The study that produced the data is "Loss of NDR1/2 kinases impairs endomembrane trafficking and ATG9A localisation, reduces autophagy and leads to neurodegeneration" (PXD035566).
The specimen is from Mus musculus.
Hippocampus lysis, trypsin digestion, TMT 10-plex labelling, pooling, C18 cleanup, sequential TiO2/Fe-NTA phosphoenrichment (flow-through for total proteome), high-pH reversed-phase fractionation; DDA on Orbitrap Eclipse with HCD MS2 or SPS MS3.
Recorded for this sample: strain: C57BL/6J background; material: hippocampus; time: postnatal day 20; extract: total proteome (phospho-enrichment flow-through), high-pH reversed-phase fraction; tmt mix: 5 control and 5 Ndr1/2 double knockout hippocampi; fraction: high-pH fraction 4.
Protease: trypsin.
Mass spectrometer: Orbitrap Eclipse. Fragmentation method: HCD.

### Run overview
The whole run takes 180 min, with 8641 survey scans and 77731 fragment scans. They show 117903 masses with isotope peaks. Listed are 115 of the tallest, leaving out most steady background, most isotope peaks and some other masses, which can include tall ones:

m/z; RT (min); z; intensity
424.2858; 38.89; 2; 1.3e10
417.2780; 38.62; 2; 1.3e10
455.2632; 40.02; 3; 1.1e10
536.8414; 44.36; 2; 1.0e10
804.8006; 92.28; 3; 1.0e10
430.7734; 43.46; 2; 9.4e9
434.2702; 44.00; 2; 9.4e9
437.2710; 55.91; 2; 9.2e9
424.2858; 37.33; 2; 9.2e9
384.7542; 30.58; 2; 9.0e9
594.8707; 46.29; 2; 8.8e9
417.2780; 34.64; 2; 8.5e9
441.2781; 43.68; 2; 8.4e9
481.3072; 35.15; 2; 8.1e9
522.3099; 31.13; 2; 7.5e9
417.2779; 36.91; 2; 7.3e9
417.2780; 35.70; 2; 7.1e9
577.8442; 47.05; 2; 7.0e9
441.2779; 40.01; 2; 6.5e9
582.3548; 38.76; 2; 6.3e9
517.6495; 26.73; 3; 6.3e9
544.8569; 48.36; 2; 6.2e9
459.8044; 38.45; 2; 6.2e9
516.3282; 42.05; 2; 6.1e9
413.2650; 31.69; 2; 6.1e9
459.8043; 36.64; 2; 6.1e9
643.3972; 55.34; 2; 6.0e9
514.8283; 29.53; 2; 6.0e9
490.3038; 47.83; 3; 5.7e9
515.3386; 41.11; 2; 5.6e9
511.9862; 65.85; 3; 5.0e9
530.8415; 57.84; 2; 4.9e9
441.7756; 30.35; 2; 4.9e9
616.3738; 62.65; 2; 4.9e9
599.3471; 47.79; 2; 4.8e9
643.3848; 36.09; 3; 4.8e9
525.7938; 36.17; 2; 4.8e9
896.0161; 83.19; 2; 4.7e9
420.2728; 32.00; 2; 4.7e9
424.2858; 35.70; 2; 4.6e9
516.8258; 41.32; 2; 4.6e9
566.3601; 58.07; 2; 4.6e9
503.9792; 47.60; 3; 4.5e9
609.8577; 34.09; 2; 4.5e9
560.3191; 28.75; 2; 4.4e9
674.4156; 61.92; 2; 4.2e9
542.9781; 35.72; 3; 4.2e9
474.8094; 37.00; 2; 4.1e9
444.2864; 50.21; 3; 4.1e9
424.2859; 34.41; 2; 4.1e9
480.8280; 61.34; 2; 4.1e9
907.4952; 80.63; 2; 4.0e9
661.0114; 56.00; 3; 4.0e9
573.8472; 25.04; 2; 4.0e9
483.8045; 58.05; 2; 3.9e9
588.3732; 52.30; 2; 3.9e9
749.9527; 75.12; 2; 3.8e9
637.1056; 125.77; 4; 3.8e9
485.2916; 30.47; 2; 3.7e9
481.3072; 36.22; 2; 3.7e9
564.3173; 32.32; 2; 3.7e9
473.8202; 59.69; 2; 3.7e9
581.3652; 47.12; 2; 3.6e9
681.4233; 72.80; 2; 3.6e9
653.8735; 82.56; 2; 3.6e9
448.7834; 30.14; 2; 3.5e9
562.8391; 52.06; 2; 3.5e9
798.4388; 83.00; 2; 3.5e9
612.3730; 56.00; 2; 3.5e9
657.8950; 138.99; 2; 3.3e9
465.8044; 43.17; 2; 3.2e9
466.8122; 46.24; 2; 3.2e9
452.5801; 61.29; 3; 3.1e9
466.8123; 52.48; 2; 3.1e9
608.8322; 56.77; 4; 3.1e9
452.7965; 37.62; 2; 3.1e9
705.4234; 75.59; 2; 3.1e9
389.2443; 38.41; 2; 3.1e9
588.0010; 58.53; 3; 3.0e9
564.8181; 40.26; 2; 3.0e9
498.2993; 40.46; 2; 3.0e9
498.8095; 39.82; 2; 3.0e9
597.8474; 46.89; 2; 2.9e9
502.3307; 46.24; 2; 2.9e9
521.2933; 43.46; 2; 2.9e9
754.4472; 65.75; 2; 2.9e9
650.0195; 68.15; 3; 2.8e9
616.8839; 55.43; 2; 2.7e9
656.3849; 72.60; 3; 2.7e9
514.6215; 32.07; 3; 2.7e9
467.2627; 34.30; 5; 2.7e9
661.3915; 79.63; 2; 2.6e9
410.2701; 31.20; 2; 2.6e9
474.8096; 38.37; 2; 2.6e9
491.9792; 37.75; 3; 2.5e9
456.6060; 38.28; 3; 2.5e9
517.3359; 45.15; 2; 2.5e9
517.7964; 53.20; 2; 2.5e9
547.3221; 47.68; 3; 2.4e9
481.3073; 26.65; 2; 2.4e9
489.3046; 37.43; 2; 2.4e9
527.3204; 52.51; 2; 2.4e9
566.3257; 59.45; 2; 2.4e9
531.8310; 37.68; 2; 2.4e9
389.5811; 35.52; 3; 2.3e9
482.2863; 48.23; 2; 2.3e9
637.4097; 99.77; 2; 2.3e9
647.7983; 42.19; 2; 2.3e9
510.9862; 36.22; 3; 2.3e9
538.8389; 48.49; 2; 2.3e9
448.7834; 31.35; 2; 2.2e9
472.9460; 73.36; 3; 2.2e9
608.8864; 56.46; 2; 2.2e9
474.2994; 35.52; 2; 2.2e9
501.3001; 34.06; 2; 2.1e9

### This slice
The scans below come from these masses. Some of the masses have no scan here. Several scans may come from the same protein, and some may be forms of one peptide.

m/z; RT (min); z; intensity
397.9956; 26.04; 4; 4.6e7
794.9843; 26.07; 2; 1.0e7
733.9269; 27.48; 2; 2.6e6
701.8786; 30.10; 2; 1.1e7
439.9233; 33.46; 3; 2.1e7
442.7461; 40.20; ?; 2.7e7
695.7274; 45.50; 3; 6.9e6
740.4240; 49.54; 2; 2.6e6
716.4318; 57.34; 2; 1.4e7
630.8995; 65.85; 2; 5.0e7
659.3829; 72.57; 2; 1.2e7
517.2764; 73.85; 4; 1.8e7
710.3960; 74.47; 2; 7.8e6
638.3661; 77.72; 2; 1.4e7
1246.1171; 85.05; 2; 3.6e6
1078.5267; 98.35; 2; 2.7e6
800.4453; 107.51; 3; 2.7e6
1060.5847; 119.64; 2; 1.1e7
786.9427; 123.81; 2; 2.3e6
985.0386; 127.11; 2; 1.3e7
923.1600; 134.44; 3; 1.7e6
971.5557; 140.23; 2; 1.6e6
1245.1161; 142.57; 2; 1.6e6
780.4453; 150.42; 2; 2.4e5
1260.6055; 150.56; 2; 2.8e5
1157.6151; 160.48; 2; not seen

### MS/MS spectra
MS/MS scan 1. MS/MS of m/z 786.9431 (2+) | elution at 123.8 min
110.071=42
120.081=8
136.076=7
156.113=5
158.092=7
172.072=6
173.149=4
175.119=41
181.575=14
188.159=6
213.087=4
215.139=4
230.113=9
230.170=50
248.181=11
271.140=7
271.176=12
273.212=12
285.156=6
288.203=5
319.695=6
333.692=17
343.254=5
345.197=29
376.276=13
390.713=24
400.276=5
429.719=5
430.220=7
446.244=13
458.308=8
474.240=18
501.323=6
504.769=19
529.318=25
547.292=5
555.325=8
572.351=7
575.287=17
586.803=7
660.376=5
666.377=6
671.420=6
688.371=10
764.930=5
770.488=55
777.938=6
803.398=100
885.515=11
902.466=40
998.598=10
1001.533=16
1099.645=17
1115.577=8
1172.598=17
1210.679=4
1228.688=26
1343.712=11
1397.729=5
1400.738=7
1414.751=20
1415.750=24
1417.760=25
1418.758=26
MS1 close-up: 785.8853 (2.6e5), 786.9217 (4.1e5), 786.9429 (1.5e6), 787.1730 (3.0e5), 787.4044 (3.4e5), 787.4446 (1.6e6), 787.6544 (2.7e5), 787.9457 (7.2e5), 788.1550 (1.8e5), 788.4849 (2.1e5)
Shortlist:
* (tmt)-DETLDVVNGLLR, secure, 99%
Fragment ions: 175.119 (y1+); 288.203 (y2+); 458.308 (y4+); 572.351 (y5+); 671.420 (y6+); 770.488 (y7+); 885.515 (y8+); 998.598 (y9+); 1099.645 (y10+); 1228.688 (y11+); 345.197 (b1+); 474.240 (b2+); 575.287 (b3+); 688.371 (b4+); 803.398 (b5+); 902.466 (b6+); 1001.533 (b7+); 1115.577 (b8+); 1172.598 (b9+); 158.092 (y1-NH3+); 271.176 (y2-NH3+); 555.325 (y5-NH3+); 1210.679 (y11-H2O+); 446.244 (a2+); 547.292 (a3+); 660.376 (a4+); 777.938 (prec-H2O++); 172.072 (internal NG); 215.139 (internal TL); 271.140 (internal VNG); 285.156 (internal NGL); 230.170 (intact tag)

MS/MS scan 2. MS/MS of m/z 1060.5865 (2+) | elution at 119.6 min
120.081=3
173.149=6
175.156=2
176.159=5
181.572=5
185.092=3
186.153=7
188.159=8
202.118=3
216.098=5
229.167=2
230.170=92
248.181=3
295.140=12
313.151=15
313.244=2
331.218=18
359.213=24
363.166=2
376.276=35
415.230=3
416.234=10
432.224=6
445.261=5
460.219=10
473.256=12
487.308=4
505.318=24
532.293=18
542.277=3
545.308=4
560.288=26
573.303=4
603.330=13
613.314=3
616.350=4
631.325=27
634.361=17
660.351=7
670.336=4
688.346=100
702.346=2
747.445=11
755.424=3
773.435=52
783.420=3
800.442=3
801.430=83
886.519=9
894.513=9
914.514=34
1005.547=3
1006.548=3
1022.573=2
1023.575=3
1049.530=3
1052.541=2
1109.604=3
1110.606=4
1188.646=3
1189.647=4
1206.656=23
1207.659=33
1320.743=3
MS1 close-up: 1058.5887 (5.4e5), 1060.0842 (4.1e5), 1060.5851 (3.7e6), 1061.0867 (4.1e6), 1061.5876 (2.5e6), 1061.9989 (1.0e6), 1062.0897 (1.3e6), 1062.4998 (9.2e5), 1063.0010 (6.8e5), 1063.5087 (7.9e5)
Shortlist:
* (tmt)-EGGSAGLIPSQFLEEK(tmt), secure, 99%
Fragment ions: 376.276 (y1+); 505.318 (y2+); 634.361 (y3+); 747.445 (y4+); 894.513 (y5+); 1022.573 (y6+); 1109.604 (y7+); 1206.656 (y8+); 359.213 (b1+); 416.234 (b2+); 473.256 (b3+); 560.288 (b4+); 631.325 (b5+); 688.346 (b6+); 801.430 (b7+); 914.514 (b8+); 487.308 (y2-H2O+); 616.350 (y3-H2O+); 1005.547 (y6-NH3+); 1188.646 (y8-H2O+); 542.277 (b4-H2O+); 613.314 (b5-H2O+); 670.336 (b6-H2O+); 783.420 (b7-H2O+); 331.218 (a1+); 445.261 (a3+); 532.293 (a4+); 603.330 (a5+); 660.351 (a6+); 773.435 (a7+); 886.519 (a8+); 185.092 (internal PS); 216.098 (internal SQ); 295.140 (internal PSQ-H2O); 313.151 (internal PSQ); 363.166 (internal SQF); 460.219 (internal PSQF); 573.303 (internal PSQFL); 702.346 (internal PSQFLE); 120.081 (imm. F); 230.170 (intact tag); 1006.548 (y6-NH3+ M+1); 1023.575 (y6+ M+1); 1110.606 (y7+ M+1); 1189.647 (y8-H2O+ M+1); 1207.659 (y8+ M+1)

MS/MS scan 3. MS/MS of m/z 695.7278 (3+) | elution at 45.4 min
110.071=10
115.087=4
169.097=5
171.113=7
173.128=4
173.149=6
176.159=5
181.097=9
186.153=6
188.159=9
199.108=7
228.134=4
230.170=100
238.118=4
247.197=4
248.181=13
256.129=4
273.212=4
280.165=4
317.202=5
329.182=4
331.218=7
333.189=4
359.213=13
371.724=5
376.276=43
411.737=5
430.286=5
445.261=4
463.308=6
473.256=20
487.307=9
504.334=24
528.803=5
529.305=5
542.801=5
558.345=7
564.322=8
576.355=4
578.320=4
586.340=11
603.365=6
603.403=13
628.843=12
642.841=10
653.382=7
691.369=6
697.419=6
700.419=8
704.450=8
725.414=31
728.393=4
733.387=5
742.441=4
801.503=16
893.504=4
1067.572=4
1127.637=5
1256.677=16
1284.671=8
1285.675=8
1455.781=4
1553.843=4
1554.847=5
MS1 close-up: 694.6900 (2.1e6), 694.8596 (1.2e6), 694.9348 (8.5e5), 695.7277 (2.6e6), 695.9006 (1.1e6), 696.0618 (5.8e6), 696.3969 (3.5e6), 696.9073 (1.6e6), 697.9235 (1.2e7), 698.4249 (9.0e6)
Shortlist:
* (tmt)-ENLRPASSAEPTVQK(tmt), secure, 99%
Fragment ions: 376.276 (y1+); 504.334 (y2+); 603.403 (y3+); 704.450 (y4+); 801.503 (y5+); 359.213 (b1+); 473.256 (b2+); 586.340 (b3+); 742.441 (b4+); 371.724 (b4++); 542.801 (b8++); 578.320 (b9++); 1284.671 (b10+); 642.841 (b10++); 691.369 (b11++); 487.307 (y2-NH3+); 725.414 (b4-NH3+); 411.737 (b5-NH3++); 893.504 (b6-NH3+); 1067.572 (b8-NH3+); 331.218 (a1+); 445.261 (a2+); 558.345 (a3+); 1256.677 (a10+); 169.097 (internal PA); 171.113 (internal PT-CO); 181.097 (internal PT-H2O); 199.108 (internal PT); 228.134 (internal NL); 238.118 (internal PAS-H2O); 256.129 (internal PAS); 329.182 (internal TVQ); 230.170 (intact tag); 1285.675 (b10+ M+1)

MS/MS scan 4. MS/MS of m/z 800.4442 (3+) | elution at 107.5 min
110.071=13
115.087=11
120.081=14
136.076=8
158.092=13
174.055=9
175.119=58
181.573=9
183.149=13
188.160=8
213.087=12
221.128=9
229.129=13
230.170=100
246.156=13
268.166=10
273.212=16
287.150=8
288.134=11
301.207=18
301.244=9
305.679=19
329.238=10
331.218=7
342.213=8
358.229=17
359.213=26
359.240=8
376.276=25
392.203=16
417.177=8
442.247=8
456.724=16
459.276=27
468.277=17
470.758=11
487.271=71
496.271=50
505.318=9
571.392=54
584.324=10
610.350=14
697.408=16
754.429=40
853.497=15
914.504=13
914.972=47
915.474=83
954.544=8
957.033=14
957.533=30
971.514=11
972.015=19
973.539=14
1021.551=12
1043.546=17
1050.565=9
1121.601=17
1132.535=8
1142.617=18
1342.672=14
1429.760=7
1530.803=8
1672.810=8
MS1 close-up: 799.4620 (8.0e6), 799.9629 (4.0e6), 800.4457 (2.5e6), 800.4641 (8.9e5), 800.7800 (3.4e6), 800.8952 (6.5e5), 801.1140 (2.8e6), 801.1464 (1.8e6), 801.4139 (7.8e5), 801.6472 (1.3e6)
Shortlist:
* (tmt)-AGEPLGVTFRVENNDLVIAR, secure, 99%
Fragment ions: 175.119 (y1+); 246.156 (y2+); 359.240 (y3+); 571.392 (y5+); 914.504 (y8+); 1043.546 (y9+); 1142.617 (y10+); 957.033 (y17++); 1021.551 (y18++); 301.207 (b1+); 358.229 (b2+); 487.271 (b3+); 584.324 (b4+); 697.408 (b5+); 754.429 (b6+); 853.497 (b7+); 954.544 (b8+); 914.972 (b15++); 971.514 (b16++); 158.092 (y1-NH3+); 229.129 (y2-NH3+); 342.213 (y3-NH3+); 273.212 (a1+); 459.276 (a3+); 268.166 (internal PLG); 120.081 (imm. F); 230.170 (intact tag); 915.474 (b15++ M+1); 957.533 (y17++ M+1); 972.015 (b16++ M+1)

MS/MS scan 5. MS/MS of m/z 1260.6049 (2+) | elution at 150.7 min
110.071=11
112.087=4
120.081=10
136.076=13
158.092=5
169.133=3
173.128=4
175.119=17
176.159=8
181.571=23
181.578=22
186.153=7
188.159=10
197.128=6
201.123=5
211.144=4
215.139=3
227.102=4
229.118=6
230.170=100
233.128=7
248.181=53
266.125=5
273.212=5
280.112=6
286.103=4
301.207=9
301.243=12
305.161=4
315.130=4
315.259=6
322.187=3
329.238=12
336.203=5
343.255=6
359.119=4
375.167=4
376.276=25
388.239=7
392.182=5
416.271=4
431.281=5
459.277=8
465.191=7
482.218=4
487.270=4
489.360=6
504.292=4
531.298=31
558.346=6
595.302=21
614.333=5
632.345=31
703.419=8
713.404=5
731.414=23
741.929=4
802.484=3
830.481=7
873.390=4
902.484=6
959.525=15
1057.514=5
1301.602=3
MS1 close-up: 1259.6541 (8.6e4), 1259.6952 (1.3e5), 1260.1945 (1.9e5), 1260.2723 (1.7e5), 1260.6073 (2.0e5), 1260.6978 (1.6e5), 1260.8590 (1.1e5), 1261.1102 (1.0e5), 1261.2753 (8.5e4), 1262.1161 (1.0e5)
Shortlist: no confident match

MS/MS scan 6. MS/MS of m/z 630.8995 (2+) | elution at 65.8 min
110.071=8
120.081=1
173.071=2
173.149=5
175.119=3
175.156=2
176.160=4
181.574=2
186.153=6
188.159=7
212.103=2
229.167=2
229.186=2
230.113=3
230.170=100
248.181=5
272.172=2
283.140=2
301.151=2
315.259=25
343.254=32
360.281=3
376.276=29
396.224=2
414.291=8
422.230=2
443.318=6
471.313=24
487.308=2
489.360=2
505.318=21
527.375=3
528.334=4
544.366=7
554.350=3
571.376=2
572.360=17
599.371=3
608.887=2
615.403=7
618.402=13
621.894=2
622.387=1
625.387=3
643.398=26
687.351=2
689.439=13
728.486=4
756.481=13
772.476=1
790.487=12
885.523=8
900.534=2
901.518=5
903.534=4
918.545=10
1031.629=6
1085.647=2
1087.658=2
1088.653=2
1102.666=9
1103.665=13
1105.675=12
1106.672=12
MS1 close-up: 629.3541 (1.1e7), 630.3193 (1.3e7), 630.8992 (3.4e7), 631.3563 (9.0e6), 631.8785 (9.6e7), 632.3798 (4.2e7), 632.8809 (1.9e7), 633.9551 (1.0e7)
Shortlist:
* (tmt)-LQTAIEK(tmt), probable, 95%
Fragment ions: 376.276 (y1+); 505.318 (y2+); 618.402 (y3+); 689.439 (y4+); 790.487 (y5+); 918.545 (y6+); 343.254 (b1+); 471.313 (b2+); 572.360 (b3+); 643.398 (b4+); 756.481 (b5+); 885.523 (b6+); 487.308 (y2-H2O+); 772.476 (y5-H2O+); 900.534 (y6-H2O+); 901.518 (y6-NH3+); 554.350 (b3-H2O+); 625.387 (b4-H2O+); 315.259 (a1+); 443.318 (a2+); 544.366 (a3+); 615.403 (a4+); 728.486 (a5+); 621.894 (prec-H2O++); 622.387 (prec-NH3++); 212.103 (internal QT-H2O); 230.113 (internal QT); 283.140 (internal QTA-H2O); 301.151 (internal QTA); 230.170 (intact tag)

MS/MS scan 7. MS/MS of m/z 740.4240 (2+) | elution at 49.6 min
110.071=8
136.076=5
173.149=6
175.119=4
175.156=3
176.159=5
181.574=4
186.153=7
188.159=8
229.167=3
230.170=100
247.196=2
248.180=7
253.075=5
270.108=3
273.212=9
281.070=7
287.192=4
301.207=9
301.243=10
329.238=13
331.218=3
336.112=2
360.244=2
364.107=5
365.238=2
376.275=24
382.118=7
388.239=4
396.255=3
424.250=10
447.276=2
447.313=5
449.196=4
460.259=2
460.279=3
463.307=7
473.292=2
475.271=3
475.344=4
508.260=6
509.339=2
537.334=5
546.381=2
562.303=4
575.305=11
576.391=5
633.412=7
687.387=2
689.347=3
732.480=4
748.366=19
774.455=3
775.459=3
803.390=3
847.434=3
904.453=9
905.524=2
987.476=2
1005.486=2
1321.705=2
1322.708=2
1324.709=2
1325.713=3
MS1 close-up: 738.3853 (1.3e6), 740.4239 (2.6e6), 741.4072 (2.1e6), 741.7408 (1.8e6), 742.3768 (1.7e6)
Shortlist:
* (tmt)-ASSSADVGISK(tmt), secure, 99%
Fragment ions: 376.275 (y1+); 463.307 (y2+); 576.391 (y3+); 633.412 (y4+); 732.480 (y5+); 301.207 (b1+); 388.239 (b2+); 475.271 (b3+); 562.303 (b4+); 748.366 (b6+); 847.434 (b7+); 904.453 (b8+); 273.212 (a1+); 360.244 (a2+); 447.276 (a3+); 230.170 (intact tag)
Probable second peptide in the scan: (tmt)-VMDNNTTVK(tmt) (2+, m/z 740.41): 460.279 (b2+); 475.344 (y2+); 575.305 (b3+); 689.347 (b4+); 803.390 (b5+); 905.524 (y6+); 1005.486 (b7+)

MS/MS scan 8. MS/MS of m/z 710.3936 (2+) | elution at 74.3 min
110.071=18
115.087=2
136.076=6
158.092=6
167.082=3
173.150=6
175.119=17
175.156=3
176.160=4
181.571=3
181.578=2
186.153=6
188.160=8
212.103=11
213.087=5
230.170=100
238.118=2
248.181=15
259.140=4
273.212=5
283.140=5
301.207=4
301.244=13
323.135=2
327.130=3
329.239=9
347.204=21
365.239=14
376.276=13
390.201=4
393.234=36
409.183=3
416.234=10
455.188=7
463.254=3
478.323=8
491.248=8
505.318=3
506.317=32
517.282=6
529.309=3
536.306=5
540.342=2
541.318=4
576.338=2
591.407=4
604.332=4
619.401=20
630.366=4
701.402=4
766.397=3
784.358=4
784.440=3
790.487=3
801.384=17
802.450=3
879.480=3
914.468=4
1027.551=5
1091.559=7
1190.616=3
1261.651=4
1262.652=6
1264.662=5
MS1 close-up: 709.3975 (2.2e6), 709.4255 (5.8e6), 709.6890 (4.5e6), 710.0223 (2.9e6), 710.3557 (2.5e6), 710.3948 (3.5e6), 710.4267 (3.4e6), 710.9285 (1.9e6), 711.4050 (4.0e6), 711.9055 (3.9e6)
Shortlist:
* (tmt)-YLIPNAGDATR, secure, 99%
Fragment ions: 175.119 (y1+); 347.204 (y3+); 801.384 (y8+); 914.468 (y9+); 1027.551 (y10+); 393.234 (b1+); 506.317 (b2+); 619.401 (b3+); 158.092 (y1-NH3+); 259.140 (y2-NH3+); 784.358 (y8-NH3+); 365.239 (a1+); 478.323 (a2+); 591.407 (a3+); 283.140 (internal PNA); 455.188 (internal PNAGD); 136.076 (imm. Y); 230.170 (intact tag)

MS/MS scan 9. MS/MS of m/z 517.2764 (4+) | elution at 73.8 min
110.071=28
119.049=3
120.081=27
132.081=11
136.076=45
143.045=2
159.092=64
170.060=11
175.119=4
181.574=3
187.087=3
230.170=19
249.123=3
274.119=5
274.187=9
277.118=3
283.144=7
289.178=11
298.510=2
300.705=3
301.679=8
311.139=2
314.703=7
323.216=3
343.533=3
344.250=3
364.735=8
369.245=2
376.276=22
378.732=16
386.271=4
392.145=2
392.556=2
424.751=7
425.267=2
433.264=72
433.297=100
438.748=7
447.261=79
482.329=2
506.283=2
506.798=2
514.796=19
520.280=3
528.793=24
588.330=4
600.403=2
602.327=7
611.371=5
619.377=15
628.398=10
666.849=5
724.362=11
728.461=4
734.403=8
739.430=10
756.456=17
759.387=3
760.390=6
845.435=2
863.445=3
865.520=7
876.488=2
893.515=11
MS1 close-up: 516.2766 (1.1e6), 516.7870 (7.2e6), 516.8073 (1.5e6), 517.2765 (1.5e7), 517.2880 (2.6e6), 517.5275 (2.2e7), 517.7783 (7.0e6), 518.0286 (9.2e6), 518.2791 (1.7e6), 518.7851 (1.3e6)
Shortlist:
* (tmt)-RIEQHYFEDWGK(tmt), secure, 99%
Fragment ions: 376.276 (y1+); 433.297 (y2+); 619.377 (y3+); 734.403 (y4+); 863.445 (y5+); 386.271 (b1+); 628.398 (b3+); 314.703 (b3++); 756.456 (b4+); 378.732 (b4++); 893.515 (b5+); 447.261 (b5++); 298.510 (b5+++); 528.793 (b6++); 602.327 (b7++); 666.849 (b8++); 724.362 (b9++); 301.679 (y3-NH3++); 845.435 (y5-H2O+); 482.329 (b2-NH3+); 611.371 (b3-NH3+); 739.430 (b4-NH3+); 876.488 (b5-NH3+); 438.748 (b5-NH3++); 520.280 (b6-NH3++); 600.403 (a3+); 728.461 (a4+); 865.520 (a5+); 249.123 (internal FE-CO); 277.118 (internal FE); 283.144 (internal YF-CO); 311.139 (internal YF); 392.145 (internal FED); 110.071 (imm. H); 120.081 (imm. F); 136.076 (imm. Y); 159.092 (imm. W); 230.170 (intact tag)

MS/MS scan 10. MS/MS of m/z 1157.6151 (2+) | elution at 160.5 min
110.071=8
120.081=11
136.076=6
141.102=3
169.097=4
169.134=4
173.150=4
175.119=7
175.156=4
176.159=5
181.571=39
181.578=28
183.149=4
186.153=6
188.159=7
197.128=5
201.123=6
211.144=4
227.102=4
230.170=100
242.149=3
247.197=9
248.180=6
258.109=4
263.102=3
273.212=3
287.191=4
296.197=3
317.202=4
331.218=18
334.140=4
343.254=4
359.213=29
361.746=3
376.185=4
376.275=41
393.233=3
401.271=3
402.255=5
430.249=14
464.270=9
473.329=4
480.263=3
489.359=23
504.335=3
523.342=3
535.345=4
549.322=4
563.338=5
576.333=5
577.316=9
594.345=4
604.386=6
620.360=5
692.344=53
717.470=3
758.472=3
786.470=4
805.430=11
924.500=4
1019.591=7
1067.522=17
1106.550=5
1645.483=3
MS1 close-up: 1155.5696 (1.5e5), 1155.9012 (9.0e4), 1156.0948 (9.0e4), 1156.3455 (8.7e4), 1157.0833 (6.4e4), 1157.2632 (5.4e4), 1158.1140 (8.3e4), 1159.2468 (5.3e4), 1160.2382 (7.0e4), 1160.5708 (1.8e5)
Shortlist:
* (tmt)-EAFDLFDIDGSGTIDLK(tmt), secure, 99%
Fragment ions: 376.275 (y1+); 489.359 (y2+); 604.386 (y3+); 717.470 (y4+); 1019.591 (y8+); 359.213 (b1+); 430.249 (b2+); 577.316 (b3+); 692.344 (b4+); 805.430 (b5+); 1067.522 (b7+); 331.218 (a1+); 402.255 (a2+); 549.322 (a3+); 263.102 (internal FD); 334.140 (internal AFD); 376.185 (internal FDL); 120.081 (imm. F); 230.170 (intact tag)

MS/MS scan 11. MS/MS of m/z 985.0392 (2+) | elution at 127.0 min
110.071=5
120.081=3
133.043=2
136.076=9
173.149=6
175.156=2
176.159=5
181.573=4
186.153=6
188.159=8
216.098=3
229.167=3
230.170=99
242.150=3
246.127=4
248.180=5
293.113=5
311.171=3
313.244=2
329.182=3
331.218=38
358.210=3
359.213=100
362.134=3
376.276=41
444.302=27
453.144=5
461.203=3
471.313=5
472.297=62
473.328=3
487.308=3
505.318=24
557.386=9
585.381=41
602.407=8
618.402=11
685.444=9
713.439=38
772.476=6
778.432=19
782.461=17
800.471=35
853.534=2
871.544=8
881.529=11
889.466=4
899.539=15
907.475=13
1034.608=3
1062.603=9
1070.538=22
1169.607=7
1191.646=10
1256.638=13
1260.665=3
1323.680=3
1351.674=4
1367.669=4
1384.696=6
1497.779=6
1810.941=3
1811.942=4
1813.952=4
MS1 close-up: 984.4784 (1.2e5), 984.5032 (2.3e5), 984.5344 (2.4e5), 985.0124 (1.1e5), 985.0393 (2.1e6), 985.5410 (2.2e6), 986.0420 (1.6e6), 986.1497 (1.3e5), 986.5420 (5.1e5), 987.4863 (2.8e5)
Shortlist:
* (tmt)-EILQSVYEC(cam)IEK(tmt), secure, 99%
Fragment ions: 376.276 (y1+); 505.318 (y2+); 618.402 (y3+); 778.432 (y4+); 907.475 (y5+); 1070.538 (y6+); 1169.607 (y7+); 1256.638 (y8+); 1384.696 (y9+); 1497.779 (y10+); 359.213 (b1+); 472.297 (b2+); 585.381 (b3+); 713.439 (b4+); 800.471 (b5+); 899.539 (b6+); 1062.603 (b7+); 1191.646 (b8+); 1351.674 (b9+); 487.308 (y2-H2O+); 889.466 (y5-H2O+); 1367.669 (y9-NH3+); 782.461 (b5-H2O+); 881.529 (b6-H2O+); 331.218 (a1+); 444.302 (a2+); 557.386 (a3+); 685.444 (a4+); 772.476 (a5+); 871.544 (a6+); 1034.608 (a7+); 1323.680 (a9+); 216.098 (internal QS); 242.150 (internal LQ); 293.113 (internal YE); 311.171 (internal LQS-H2O); 329.182 (internal LQS); 453.144 (internal YEC(cam)); 133.043 (imm. C(cam)); 136.076 (imm. Y); 230.170 (intact tag)

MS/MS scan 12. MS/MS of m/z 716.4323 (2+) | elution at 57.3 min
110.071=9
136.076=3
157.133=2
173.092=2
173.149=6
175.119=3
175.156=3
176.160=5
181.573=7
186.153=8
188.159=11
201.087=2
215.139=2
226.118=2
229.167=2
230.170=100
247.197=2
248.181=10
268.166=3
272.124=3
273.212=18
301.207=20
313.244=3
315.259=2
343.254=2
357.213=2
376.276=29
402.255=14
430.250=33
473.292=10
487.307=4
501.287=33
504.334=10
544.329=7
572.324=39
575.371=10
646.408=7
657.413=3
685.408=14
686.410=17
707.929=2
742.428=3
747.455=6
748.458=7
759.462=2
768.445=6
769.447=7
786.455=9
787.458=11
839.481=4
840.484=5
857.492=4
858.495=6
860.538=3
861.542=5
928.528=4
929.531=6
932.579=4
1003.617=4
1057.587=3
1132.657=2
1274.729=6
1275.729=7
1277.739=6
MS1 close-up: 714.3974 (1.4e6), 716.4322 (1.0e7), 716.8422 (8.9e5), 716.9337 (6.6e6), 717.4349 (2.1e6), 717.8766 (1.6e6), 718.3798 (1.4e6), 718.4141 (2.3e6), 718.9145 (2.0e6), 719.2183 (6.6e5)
Shortlist:
* (tmt)-AEAALTAAQK(tmt), secure, 99%
Fragment ions: 376.276 (y1+); 504.334 (y2+); 575.371 (y3+); 646.408 (y4+); 747.455 (y5+); 860.538 (y6+); 301.207 (b1+); 430.250 (b2+); 501.287 (b3+); 572.324 (b4+); 685.408 (b5+); 786.455 (b6+); 857.492 (b7+); 928.528 (b8+); 487.307 (y2-NH3+); 768.445 (b6-H2O+); 839.481 (b7-H2O+); 273.212 (a1+); 402.255 (a2+); 473.292 (a3+); 544.329 (a4+); 657.413 (a5+); 173.092 (internal TA); 201.087 (internal EA); 215.139 (internal LT); 272.124 (internal EAA); 357.213 (internal AALT); 230.170 (intact tag)

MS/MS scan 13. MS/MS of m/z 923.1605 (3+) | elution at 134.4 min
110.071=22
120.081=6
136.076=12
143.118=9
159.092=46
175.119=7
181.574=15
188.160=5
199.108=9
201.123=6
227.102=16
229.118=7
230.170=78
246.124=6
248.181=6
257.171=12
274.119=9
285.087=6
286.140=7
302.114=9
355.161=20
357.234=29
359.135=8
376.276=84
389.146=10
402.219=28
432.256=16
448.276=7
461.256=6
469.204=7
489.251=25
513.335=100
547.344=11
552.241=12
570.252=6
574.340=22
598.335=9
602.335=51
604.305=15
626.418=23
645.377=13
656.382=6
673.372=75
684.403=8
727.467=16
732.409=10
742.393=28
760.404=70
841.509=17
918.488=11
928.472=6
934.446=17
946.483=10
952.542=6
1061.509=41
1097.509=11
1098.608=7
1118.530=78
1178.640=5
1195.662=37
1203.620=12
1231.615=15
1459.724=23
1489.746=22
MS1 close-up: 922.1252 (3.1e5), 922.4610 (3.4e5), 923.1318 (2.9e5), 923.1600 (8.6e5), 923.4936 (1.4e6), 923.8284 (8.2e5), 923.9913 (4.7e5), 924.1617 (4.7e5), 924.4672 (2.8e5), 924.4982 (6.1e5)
Shortlist:
* (tmt)-GDSLASWDGILDLPEQNTIHK(tmt), secure, 99%
Fragment ions: 376.276 (y1+); 513.335 (y2+); 257.171 (y2++); 626.418 (y3+); 727.467 (y4+); 841.509 (y5+); 1098.608 (y7+); 1195.662 (y8+); 598.335 (y8++); 402.219 (b2+); 489.251 (b3+); 602.335 (b4+); 673.372 (b5+); 760.404 (b6+); 946.483 (b7+); 1061.509 (b8+); 1118.530 (b9+); 1231.615 (b10+); 1459.724 (b12+); 952.542 (y6-NH3+); 1178.640 (y8-NH3+); 742.393 (b6-H2O+); 928.472 (b7-H2O+); 461.256 (a3+); 574.340 (a4+); 645.377 (a5+); 732.409 (a6+); 918.488 (a7+); 1203.620 (a10+); 199.108 (internal PE-CO); 201.123 (internal SL); 227.102 (internal PE); 229.118 (internal LD); 246.124 (internal SW-CO); 274.119 (internal SW); 286.140 (internal DGI); 302.114 (internal WD); 355.161 (internal PEQ); 359.135 (internal WDG); 389.146 (internal SWD); 469.204 (internal PEQN); 570.252 (internal PEQNT); 110.071 (imm. H); 159.092 (imm. W); 230.170 (intact tag)

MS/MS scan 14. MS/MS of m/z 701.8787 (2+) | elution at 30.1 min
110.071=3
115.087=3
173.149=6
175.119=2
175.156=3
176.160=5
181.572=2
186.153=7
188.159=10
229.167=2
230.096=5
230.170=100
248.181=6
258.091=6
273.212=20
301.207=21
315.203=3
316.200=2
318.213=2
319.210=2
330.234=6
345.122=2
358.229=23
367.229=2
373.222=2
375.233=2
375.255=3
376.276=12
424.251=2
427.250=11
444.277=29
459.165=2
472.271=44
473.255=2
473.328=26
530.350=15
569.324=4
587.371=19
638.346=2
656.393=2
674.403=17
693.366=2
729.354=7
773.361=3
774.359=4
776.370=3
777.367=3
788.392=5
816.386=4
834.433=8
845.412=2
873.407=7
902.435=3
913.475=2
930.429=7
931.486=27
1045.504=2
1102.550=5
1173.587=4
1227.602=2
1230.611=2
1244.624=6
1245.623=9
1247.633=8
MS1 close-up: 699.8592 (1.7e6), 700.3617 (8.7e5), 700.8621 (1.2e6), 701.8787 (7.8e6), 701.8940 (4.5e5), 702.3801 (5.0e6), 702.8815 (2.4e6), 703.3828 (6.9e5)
Shortlist:
* (tmt)-AGNPC(cam)SGGPK(tmt), secure, 99%
Fragment ions: 376.276 (y1+); 473.328 (y2+); 530.350 (y3+); 587.371 (y4+); 674.403 (y5+); 834.433 (y6+); 931.486 (y7+); 1102.550 (y9+); 301.207 (b1+); 358.229 (b2+); 472.271 (b3+); 569.324 (b4+); 729.354 (b5+); 816.386 (b6+); 873.407 (b7+); 930.429 (b8+); 656.393 (y5-H2O+); 913.475 (y7-H2O+); 273.212 (a1+); 330.234 (a2+); 444.277 (a3+); 788.392 (a6+); 845.412 (a7+); 902.435 (a8+); 693.366 (prec-NH3++); 230.096 (internal PC(cam)-CO); 258.091 (internal PC(cam)); 345.122 (internal PC(cam)S); 459.165 (internal NPC(cam)S); 230.170 (intact tag)

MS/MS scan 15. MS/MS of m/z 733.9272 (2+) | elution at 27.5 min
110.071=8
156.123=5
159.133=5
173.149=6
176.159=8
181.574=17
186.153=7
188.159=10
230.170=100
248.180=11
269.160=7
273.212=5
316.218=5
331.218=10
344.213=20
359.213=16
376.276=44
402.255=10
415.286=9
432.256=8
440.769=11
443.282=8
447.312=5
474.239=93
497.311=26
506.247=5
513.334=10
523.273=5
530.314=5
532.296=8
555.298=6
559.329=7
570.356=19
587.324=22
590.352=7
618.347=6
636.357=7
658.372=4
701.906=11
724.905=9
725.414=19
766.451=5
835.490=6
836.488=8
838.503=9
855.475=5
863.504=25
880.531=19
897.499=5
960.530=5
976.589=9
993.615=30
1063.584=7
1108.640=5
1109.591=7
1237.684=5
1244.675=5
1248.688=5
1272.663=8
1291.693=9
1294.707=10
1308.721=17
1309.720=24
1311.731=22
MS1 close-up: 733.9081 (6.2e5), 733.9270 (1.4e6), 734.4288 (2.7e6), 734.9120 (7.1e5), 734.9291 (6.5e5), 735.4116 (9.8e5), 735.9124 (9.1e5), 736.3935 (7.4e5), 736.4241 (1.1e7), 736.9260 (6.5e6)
Shortlist:
* (tmt)-EDIPGRGHK(tmt), secure, 99%
Fragment ions: 376.276 (y1+); 513.334 (y2+); 570.356 (y3+); 880.531 (y6+); 440.769 (y6++); 993.615 (y7+); 497.311 (y7++); 1108.640 (y8+); 359.213 (b1+); 474.239 (b2+); 587.324 (b3+); 897.499 (b6+); 766.451 (y5-NH3+); 863.504 (y6-NH3+); 432.256 (y6-NH3++); 976.589 (y7-NH3+); 331.218 (a1+); 559.329 (a3+); 725.414 (prec-NH3++); 110.071 (imm. H); 230.170 (intact tag)

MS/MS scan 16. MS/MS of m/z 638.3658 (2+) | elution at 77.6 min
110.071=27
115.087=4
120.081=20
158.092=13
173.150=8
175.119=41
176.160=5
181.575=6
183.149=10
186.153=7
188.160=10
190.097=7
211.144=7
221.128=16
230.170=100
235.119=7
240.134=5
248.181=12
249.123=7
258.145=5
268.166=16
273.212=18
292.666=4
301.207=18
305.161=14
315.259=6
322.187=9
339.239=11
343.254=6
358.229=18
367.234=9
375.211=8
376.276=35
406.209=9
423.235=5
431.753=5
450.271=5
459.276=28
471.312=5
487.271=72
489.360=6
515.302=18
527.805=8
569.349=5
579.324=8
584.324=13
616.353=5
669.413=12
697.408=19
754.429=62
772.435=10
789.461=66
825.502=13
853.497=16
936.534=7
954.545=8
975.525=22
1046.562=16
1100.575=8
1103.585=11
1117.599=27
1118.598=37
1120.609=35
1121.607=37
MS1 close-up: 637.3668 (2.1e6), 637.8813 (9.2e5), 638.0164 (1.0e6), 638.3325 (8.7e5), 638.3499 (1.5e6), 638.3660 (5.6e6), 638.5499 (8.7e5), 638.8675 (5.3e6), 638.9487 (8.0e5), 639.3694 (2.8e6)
Relative to scan 4, this peptide measures about 1123.59 Da lighter. Shared peaks include scan 4's b2+, b3+, b4+, b5+, b6+, b7+, b8+ and y1+.
Shortlist:
* (tmt)-AGEPLGVTFR, secure, 99%
Fragment ions: 175.119 (y1+); 322.187 (y2+); 423.235 (y3+); 579.324 (y5+); 789.461 (y7+); 975.525 (y9+); 301.207 (b1+); 358.229 (b2+); 487.271 (b3+); 584.324 (b4+); 697.408 (b5+); 754.429 (b6+); 853.497 (b7+); 954.545 (b8+); 158.092 (y1-NH3+); 305.161 (y2-NH3+); 406.209 (y3-NH3+); 772.435 (y7-NH3+); 936.534 (b8-H2O+); 273.212 (a1+); 459.276 (a3+); 669.413 (a5+); 825.502 (a7+); 183.149 (internal PL-CO); 211.144 (internal PL); 221.128 (internal TF-CO); 240.134 (internal GVT-H2O); 249.123 (internal TF); 258.145 (internal GVT); 268.166 (internal PLG); 367.234 (internal PLGV); 120.081 (imm. F); 230.170 (intact tag)

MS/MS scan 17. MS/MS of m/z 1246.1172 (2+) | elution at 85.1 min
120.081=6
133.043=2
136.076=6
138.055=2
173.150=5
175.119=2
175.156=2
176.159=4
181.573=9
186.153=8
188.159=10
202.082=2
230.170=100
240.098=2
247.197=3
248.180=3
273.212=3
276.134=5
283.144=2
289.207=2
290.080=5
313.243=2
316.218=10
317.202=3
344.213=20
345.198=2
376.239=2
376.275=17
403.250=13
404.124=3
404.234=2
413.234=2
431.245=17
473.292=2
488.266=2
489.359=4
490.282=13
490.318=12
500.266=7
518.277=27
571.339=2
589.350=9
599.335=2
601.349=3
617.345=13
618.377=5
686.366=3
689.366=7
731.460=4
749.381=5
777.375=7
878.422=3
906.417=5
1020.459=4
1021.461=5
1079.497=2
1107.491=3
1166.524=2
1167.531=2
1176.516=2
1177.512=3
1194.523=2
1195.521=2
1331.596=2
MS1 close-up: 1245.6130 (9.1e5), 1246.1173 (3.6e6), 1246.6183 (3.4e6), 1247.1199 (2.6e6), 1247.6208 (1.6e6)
Shortlist:
* (tmt)-NSSVC(cam)ENSSYFQQLQNK(tmt), secure, 99%
Fragment ions: 376.275 (y1+); 490.318 (y2+); 618.377 (y3+); 731.460 (y4+); 344.213 (b1+); 431.245 (b2+); 518.277 (b3+); 617.345 (b4+); 777.375 (b5+); 906.417 (b6+); 1020.459 (b7+); 1107.491 (b8+); 1194.523 (b9+); 473.292 (y2-NH3+); 601.349 (y3-NH3+); 413.234 (b2-H2O+); 500.266 (b3-H2O+); 599.335 (b4-H2O+); 1176.516 (b9-H2O+); 316.218 (a1+); 403.250 (a2+); 490.282 (a3+); 589.350 (a4+); 749.381 (a5+); 878.422 (a6+); 1079.497 (a8+); 1166.524 (a9+); 202.082 (internal NS); 276.134 (internal FQ); 290.080 (internal C(cam)E); 404.124 (internal C(cam)EN); 120.081 (imm. F); 133.043 (imm. C(cam)); 136.076 (imm. Y); 230.170 (intact tag); 1021.461 (b7+ M+1); 1167.531 (a9+ M+1); 1195.521 (b9+ M+1)

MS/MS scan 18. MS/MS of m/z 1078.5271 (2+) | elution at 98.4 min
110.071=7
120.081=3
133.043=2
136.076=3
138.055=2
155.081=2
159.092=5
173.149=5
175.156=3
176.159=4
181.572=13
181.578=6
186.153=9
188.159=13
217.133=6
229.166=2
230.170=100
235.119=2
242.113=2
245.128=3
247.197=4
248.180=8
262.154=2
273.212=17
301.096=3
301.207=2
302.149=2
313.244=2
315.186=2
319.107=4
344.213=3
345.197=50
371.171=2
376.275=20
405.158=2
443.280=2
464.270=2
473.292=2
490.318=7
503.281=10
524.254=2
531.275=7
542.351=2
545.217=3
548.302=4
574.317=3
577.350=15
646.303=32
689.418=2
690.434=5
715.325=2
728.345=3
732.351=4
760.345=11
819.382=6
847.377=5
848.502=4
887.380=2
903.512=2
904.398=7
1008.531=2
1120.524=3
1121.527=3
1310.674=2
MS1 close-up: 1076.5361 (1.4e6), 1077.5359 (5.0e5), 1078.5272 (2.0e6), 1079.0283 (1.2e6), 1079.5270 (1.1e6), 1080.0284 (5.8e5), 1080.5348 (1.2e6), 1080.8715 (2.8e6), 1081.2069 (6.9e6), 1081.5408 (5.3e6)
Shortlist:
* (tmt)-DWDNSGPFC(cam)GTISNK(tmt), secure, 99%
Fragment ions: 376.275 (y1+); 490.318 (y2+); 577.350 (y3+); 690.434 (y4+); 848.502 (y6+); 1008.531 (y7+); 345.197 (b1+); 531.275 (b2+); 646.303 (b3+); 760.345 (b4+); 847.377 (b5+); 904.398 (b6+); 473.292 (y2-NH3+); 887.380 (b6-NH3+); 503.281 (a2+); 732.351 (a4+); 819.382 (a5+); 242.113 (internal SGP); 301.096 (internal C(cam)GT-H2O); 302.149 (internal GPF); 319.107 (internal C(cam)GT); 405.158 (internal PFC(cam)); 120.081 (imm. F); 133.043 (imm. C(cam)); 159.092 (imm. W); 230.170 (intact tag)

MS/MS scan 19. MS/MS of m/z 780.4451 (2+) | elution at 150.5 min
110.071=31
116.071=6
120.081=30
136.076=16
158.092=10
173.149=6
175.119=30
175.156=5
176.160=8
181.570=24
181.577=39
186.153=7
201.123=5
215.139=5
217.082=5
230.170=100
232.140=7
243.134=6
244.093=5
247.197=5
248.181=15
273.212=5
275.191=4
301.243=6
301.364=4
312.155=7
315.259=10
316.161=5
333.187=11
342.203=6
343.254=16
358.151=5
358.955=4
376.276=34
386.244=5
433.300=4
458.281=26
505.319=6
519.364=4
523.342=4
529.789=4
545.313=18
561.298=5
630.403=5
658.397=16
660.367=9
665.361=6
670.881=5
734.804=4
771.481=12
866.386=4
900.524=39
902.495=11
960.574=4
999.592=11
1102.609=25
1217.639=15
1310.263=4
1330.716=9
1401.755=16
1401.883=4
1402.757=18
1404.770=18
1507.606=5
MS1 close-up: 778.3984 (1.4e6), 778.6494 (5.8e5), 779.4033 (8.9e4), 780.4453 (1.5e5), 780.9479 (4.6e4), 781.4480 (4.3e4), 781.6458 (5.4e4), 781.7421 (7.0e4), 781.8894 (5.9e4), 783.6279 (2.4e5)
Shortlist:
* (tmt)-IDSILEVVQ(deam)TGR, secure, 98%
Fragment ions: 175.119 (y1+); 232.140 (y2+); 333.187 (y3+); 561.298 (y5+); 660.367 (y6+); 902.495 (y8+); 1102.609 (y10+); 1217.639 (y11+); 343.254 (b1+); 458.281 (b2+); 545.313 (b3+); 658.397 (b4+); 771.481 (b5+); 900.524 (b6+); 999.592 (b7+); 158.092 (y1-NH3+); 316.161 (y3-NH3+); 315.259 (a1+); 630.403 (a4+); 342.203 (internal LEV); 230.170 (intact tag)

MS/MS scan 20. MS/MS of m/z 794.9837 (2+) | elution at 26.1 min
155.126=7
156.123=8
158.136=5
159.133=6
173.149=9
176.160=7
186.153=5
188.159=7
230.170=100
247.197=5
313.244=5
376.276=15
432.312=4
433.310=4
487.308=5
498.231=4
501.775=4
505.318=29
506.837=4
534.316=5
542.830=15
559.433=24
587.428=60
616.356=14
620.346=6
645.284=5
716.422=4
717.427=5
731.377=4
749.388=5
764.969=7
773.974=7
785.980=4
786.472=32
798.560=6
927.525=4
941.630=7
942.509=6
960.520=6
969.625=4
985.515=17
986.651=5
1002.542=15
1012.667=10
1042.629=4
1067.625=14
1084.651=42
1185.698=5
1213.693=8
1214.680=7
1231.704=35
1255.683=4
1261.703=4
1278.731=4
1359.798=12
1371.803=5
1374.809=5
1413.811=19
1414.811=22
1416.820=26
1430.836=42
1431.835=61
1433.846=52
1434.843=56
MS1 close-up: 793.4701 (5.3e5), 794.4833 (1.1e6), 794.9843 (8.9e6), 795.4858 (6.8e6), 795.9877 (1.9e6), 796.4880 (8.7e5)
Shortlist:
* (tmt)-K(tmt)PREDEK(tmt), secure, 99%
Fragment ions: 376.276 (y1+); 505.318 (y2+); 620.346 (y3+); 749.388 (y4+); 1002.542 (y6+); 501.775 (y6++); 587.428 (b1+); 969.625 (b4+); 1084.651 (b5+); 542.830 (b5++); 1213.693 (b6+); 487.308 (y2-H2O+); 731.377 (y4-H2O+); 985.515 (y6-NH3+); 1067.625 (b5-NH3+); 534.316 (b5-NH3++); 559.433 (a1+); 941.630 (a4+); 1185.698 (a6+); 785.980 (prec-H2O++); 786.472 (prec-NH3++); 498.231 (internal PRED); 230.170 (intact tag)

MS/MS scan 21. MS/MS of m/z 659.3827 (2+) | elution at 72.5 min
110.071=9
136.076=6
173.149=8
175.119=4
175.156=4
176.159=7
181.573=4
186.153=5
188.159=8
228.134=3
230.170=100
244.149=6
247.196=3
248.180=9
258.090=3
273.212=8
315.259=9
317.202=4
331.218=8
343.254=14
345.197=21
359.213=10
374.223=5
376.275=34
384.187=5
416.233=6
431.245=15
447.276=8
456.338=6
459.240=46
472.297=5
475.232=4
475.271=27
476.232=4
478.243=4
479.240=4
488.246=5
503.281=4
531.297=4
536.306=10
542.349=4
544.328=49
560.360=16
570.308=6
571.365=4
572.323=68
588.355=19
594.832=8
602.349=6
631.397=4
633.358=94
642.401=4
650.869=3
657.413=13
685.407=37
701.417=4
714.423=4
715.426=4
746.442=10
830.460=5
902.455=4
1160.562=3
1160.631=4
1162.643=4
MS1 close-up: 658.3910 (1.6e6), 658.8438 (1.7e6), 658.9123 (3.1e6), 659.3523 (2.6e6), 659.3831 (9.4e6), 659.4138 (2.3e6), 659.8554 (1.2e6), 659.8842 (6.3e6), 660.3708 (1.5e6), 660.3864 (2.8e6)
Shortlist:
* (tmt)-DNLIPC(cam)K(tmt), secure, 99%
Fragment ions: 376.275 (y1+); 536.306 (y2+); 633.358 (y3+); 746.442 (y4+); 345.197 (b1+); 459.240 (b2+); 572.323 (b3+); 685.407 (b4+); 317.202 (a1+); 431.245 (a2+); 544.328 (a3+); 657.413 (a4+); 650.869 (prec-NH3++); 228.134 (internal NL); 258.090 (internal PC(cam)); 230.170 (intact tag)

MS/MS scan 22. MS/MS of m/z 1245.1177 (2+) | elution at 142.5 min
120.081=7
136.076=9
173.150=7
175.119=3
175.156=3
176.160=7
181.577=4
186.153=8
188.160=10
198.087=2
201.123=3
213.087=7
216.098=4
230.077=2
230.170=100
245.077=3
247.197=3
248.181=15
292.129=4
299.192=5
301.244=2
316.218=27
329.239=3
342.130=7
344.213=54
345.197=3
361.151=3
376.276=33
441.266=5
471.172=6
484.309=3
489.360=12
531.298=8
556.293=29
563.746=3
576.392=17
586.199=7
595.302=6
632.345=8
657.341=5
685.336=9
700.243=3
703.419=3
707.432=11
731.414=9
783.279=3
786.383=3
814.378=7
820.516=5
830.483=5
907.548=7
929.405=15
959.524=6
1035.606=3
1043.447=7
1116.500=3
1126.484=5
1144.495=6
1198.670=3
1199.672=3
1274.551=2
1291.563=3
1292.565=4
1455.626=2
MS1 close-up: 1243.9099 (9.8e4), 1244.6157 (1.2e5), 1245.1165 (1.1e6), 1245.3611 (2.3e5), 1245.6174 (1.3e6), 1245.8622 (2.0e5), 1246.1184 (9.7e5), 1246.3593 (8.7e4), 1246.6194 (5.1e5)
Shortlist:
* (tmt)-NPDEEDNTFYQSLMSLK(tmt), secure, 99%
Fragment ions: 376.276 (y1+); 489.360 (y2+); 576.392 (y3+); 707.432 (y4+); 820.516 (y5+); 907.548 (y6+); 1035.606 (y7+); 1198.670 (y8+); 344.213 (b1+); 441.266 (b2+); 556.293 (b3+); 685.336 (b4+); 814.378 (b5+); 929.405 (b6+); 1043.447 (b7+); 1144.495 (b8+); 1291.563 (b9+); 1126.484 (b8-H2O+); 316.218 (a1+); 657.341 (a4+); 786.383 (a5+); 1116.500 (a8+); 198.087 (internal NT-H2O); 201.123 (internal SL); 213.087 (internal PD); 216.098 (internal NT); 230.077 (internal DN); 245.077 (internal DE); 292.129 (internal YQ); 342.130 (internal PDE); 471.172 (internal PDEE); 586.199 (internal PDEED); 700.243 (internal PDEEDN); 120.081 (imm. F); 136.076 (imm. Y); 230.170 (intact tag); 1199.672 (y8+ M+1); 1292.565 (b9+ M+1)

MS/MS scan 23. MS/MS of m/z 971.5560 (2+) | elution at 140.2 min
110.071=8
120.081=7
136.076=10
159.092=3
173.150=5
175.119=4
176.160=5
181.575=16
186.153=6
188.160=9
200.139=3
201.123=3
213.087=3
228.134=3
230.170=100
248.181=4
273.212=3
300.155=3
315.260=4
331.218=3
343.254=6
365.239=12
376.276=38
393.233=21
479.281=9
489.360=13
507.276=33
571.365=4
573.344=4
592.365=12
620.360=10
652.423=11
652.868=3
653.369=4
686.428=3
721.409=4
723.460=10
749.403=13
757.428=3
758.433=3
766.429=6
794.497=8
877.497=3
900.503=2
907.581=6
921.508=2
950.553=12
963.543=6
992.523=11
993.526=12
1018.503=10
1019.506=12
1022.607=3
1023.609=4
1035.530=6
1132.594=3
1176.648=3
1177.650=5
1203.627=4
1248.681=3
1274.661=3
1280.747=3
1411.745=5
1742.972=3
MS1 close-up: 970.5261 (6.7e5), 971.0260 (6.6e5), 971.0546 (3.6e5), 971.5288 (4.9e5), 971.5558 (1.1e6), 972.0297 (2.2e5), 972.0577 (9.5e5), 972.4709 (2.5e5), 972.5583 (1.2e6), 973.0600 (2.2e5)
Shortlist: none found

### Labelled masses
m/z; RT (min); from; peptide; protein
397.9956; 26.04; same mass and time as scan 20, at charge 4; (tmt)-K(tmt)PREDEK(tmt); Pals2
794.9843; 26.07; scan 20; (tmt)-K(tmt)PREDEK(tmt); Pals2
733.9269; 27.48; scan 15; (tmt)-EDIPGRGHK(tmt); Lxn
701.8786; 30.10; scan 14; (tmt)-AGNPC(cam)SGGPK(tmt); Jph3
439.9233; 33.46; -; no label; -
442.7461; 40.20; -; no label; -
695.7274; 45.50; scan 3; (tmt)-ENLRPASSAEPTVQK(tmt); Jph3
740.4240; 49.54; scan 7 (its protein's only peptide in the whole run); (tmt)-ASSSADVGISK(tmt); Erbin (rests on one peptide)
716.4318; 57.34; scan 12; (tmt)-AEAALTAAQK(tmt); Jph3
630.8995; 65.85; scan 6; (tmt)-LQTAIEK(tmt); Pals2 (or a close relative)
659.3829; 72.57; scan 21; (tmt)-DNLIPC(cam)K(tmt); Pals2 (or a close relative)
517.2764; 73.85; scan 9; (tmt)-RIEQHYFEDWGK(tmt); Mtx2
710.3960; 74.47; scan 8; (tmt)-YLIPNAGDATR; Tbc1d23
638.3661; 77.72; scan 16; (tmt)-AGEPLGVTFR; Pals2
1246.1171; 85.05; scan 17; (tmt)-NSSVC(cam)ENSSYFQQLQNK(tmt); Nt5c3b
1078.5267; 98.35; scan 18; (tmt)-DWDNSGPFC(cam)GTISNK(tmt); Pals2
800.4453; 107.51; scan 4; (tmt)-AGEPLGVTFRVENNDLVIAR; Pals2
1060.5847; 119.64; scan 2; (tmt)-EGGSAGLIPSQFLEEK(tmt); Pals2
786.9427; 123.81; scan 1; (tmt)-DETLDVVNGLLR; Nt5c3b
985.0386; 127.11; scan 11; (tmt)-EILQSVYEC(cam)IEK(tmt); Gk
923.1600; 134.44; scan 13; (tmt)-GDSLASWDGILDLPEQNTIHK(tmt); Tbc1d23
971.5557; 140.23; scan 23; no label; -
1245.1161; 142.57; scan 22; (tmt)-NPDEEDNTFYQSLMSLK(tmt); Lxn
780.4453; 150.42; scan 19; (tmt)-IDSILEVVQ(deam)TGR; Pals2
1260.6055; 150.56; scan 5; no label; -
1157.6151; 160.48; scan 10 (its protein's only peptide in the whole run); (tmt)-EAFDLFDIDGSGTIDLK(tmt); Cetn4 (rests on one peptide)

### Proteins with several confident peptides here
- Scans 1 and 17: 2 peptides of 7-methylguanosine phosphate-specific 5'-nucleotidase (Nt5c3b, Q3UFY7). These scans cover residues 206-222 and 275-286 of its 300 residues.
- Scans 2, 4, 6, 16, 18, 19, 20 and 21: 8 peptides of Protein PALS2 (Pals2, Q9JLB0). These scans cover residues 136-155, 244-250, 280-295, 303-317, 389-395, 432-443 and 533-539 of its 553 residues. 2 of the peptides could also come from a close relative.
- Scans 3, 12 and 14: 3 peptides of Junctophilin-3 (Jph3, Q9ET77). These scans cover residues 395-404, 590-599 and 658-672 of its 744 residues.
- Scans 8 and 13: 2 peptides of TBC1 domain family member 23 (Tbc1d23, Q8K0F1). These scans cover residues 64-84 and 659-669 of its 684 residues.
- Scans 15 and 22: 2 peptides of Latexin (Lxn, P70202). These scans cover residues 43-51 and 98-114 of its 222 residues.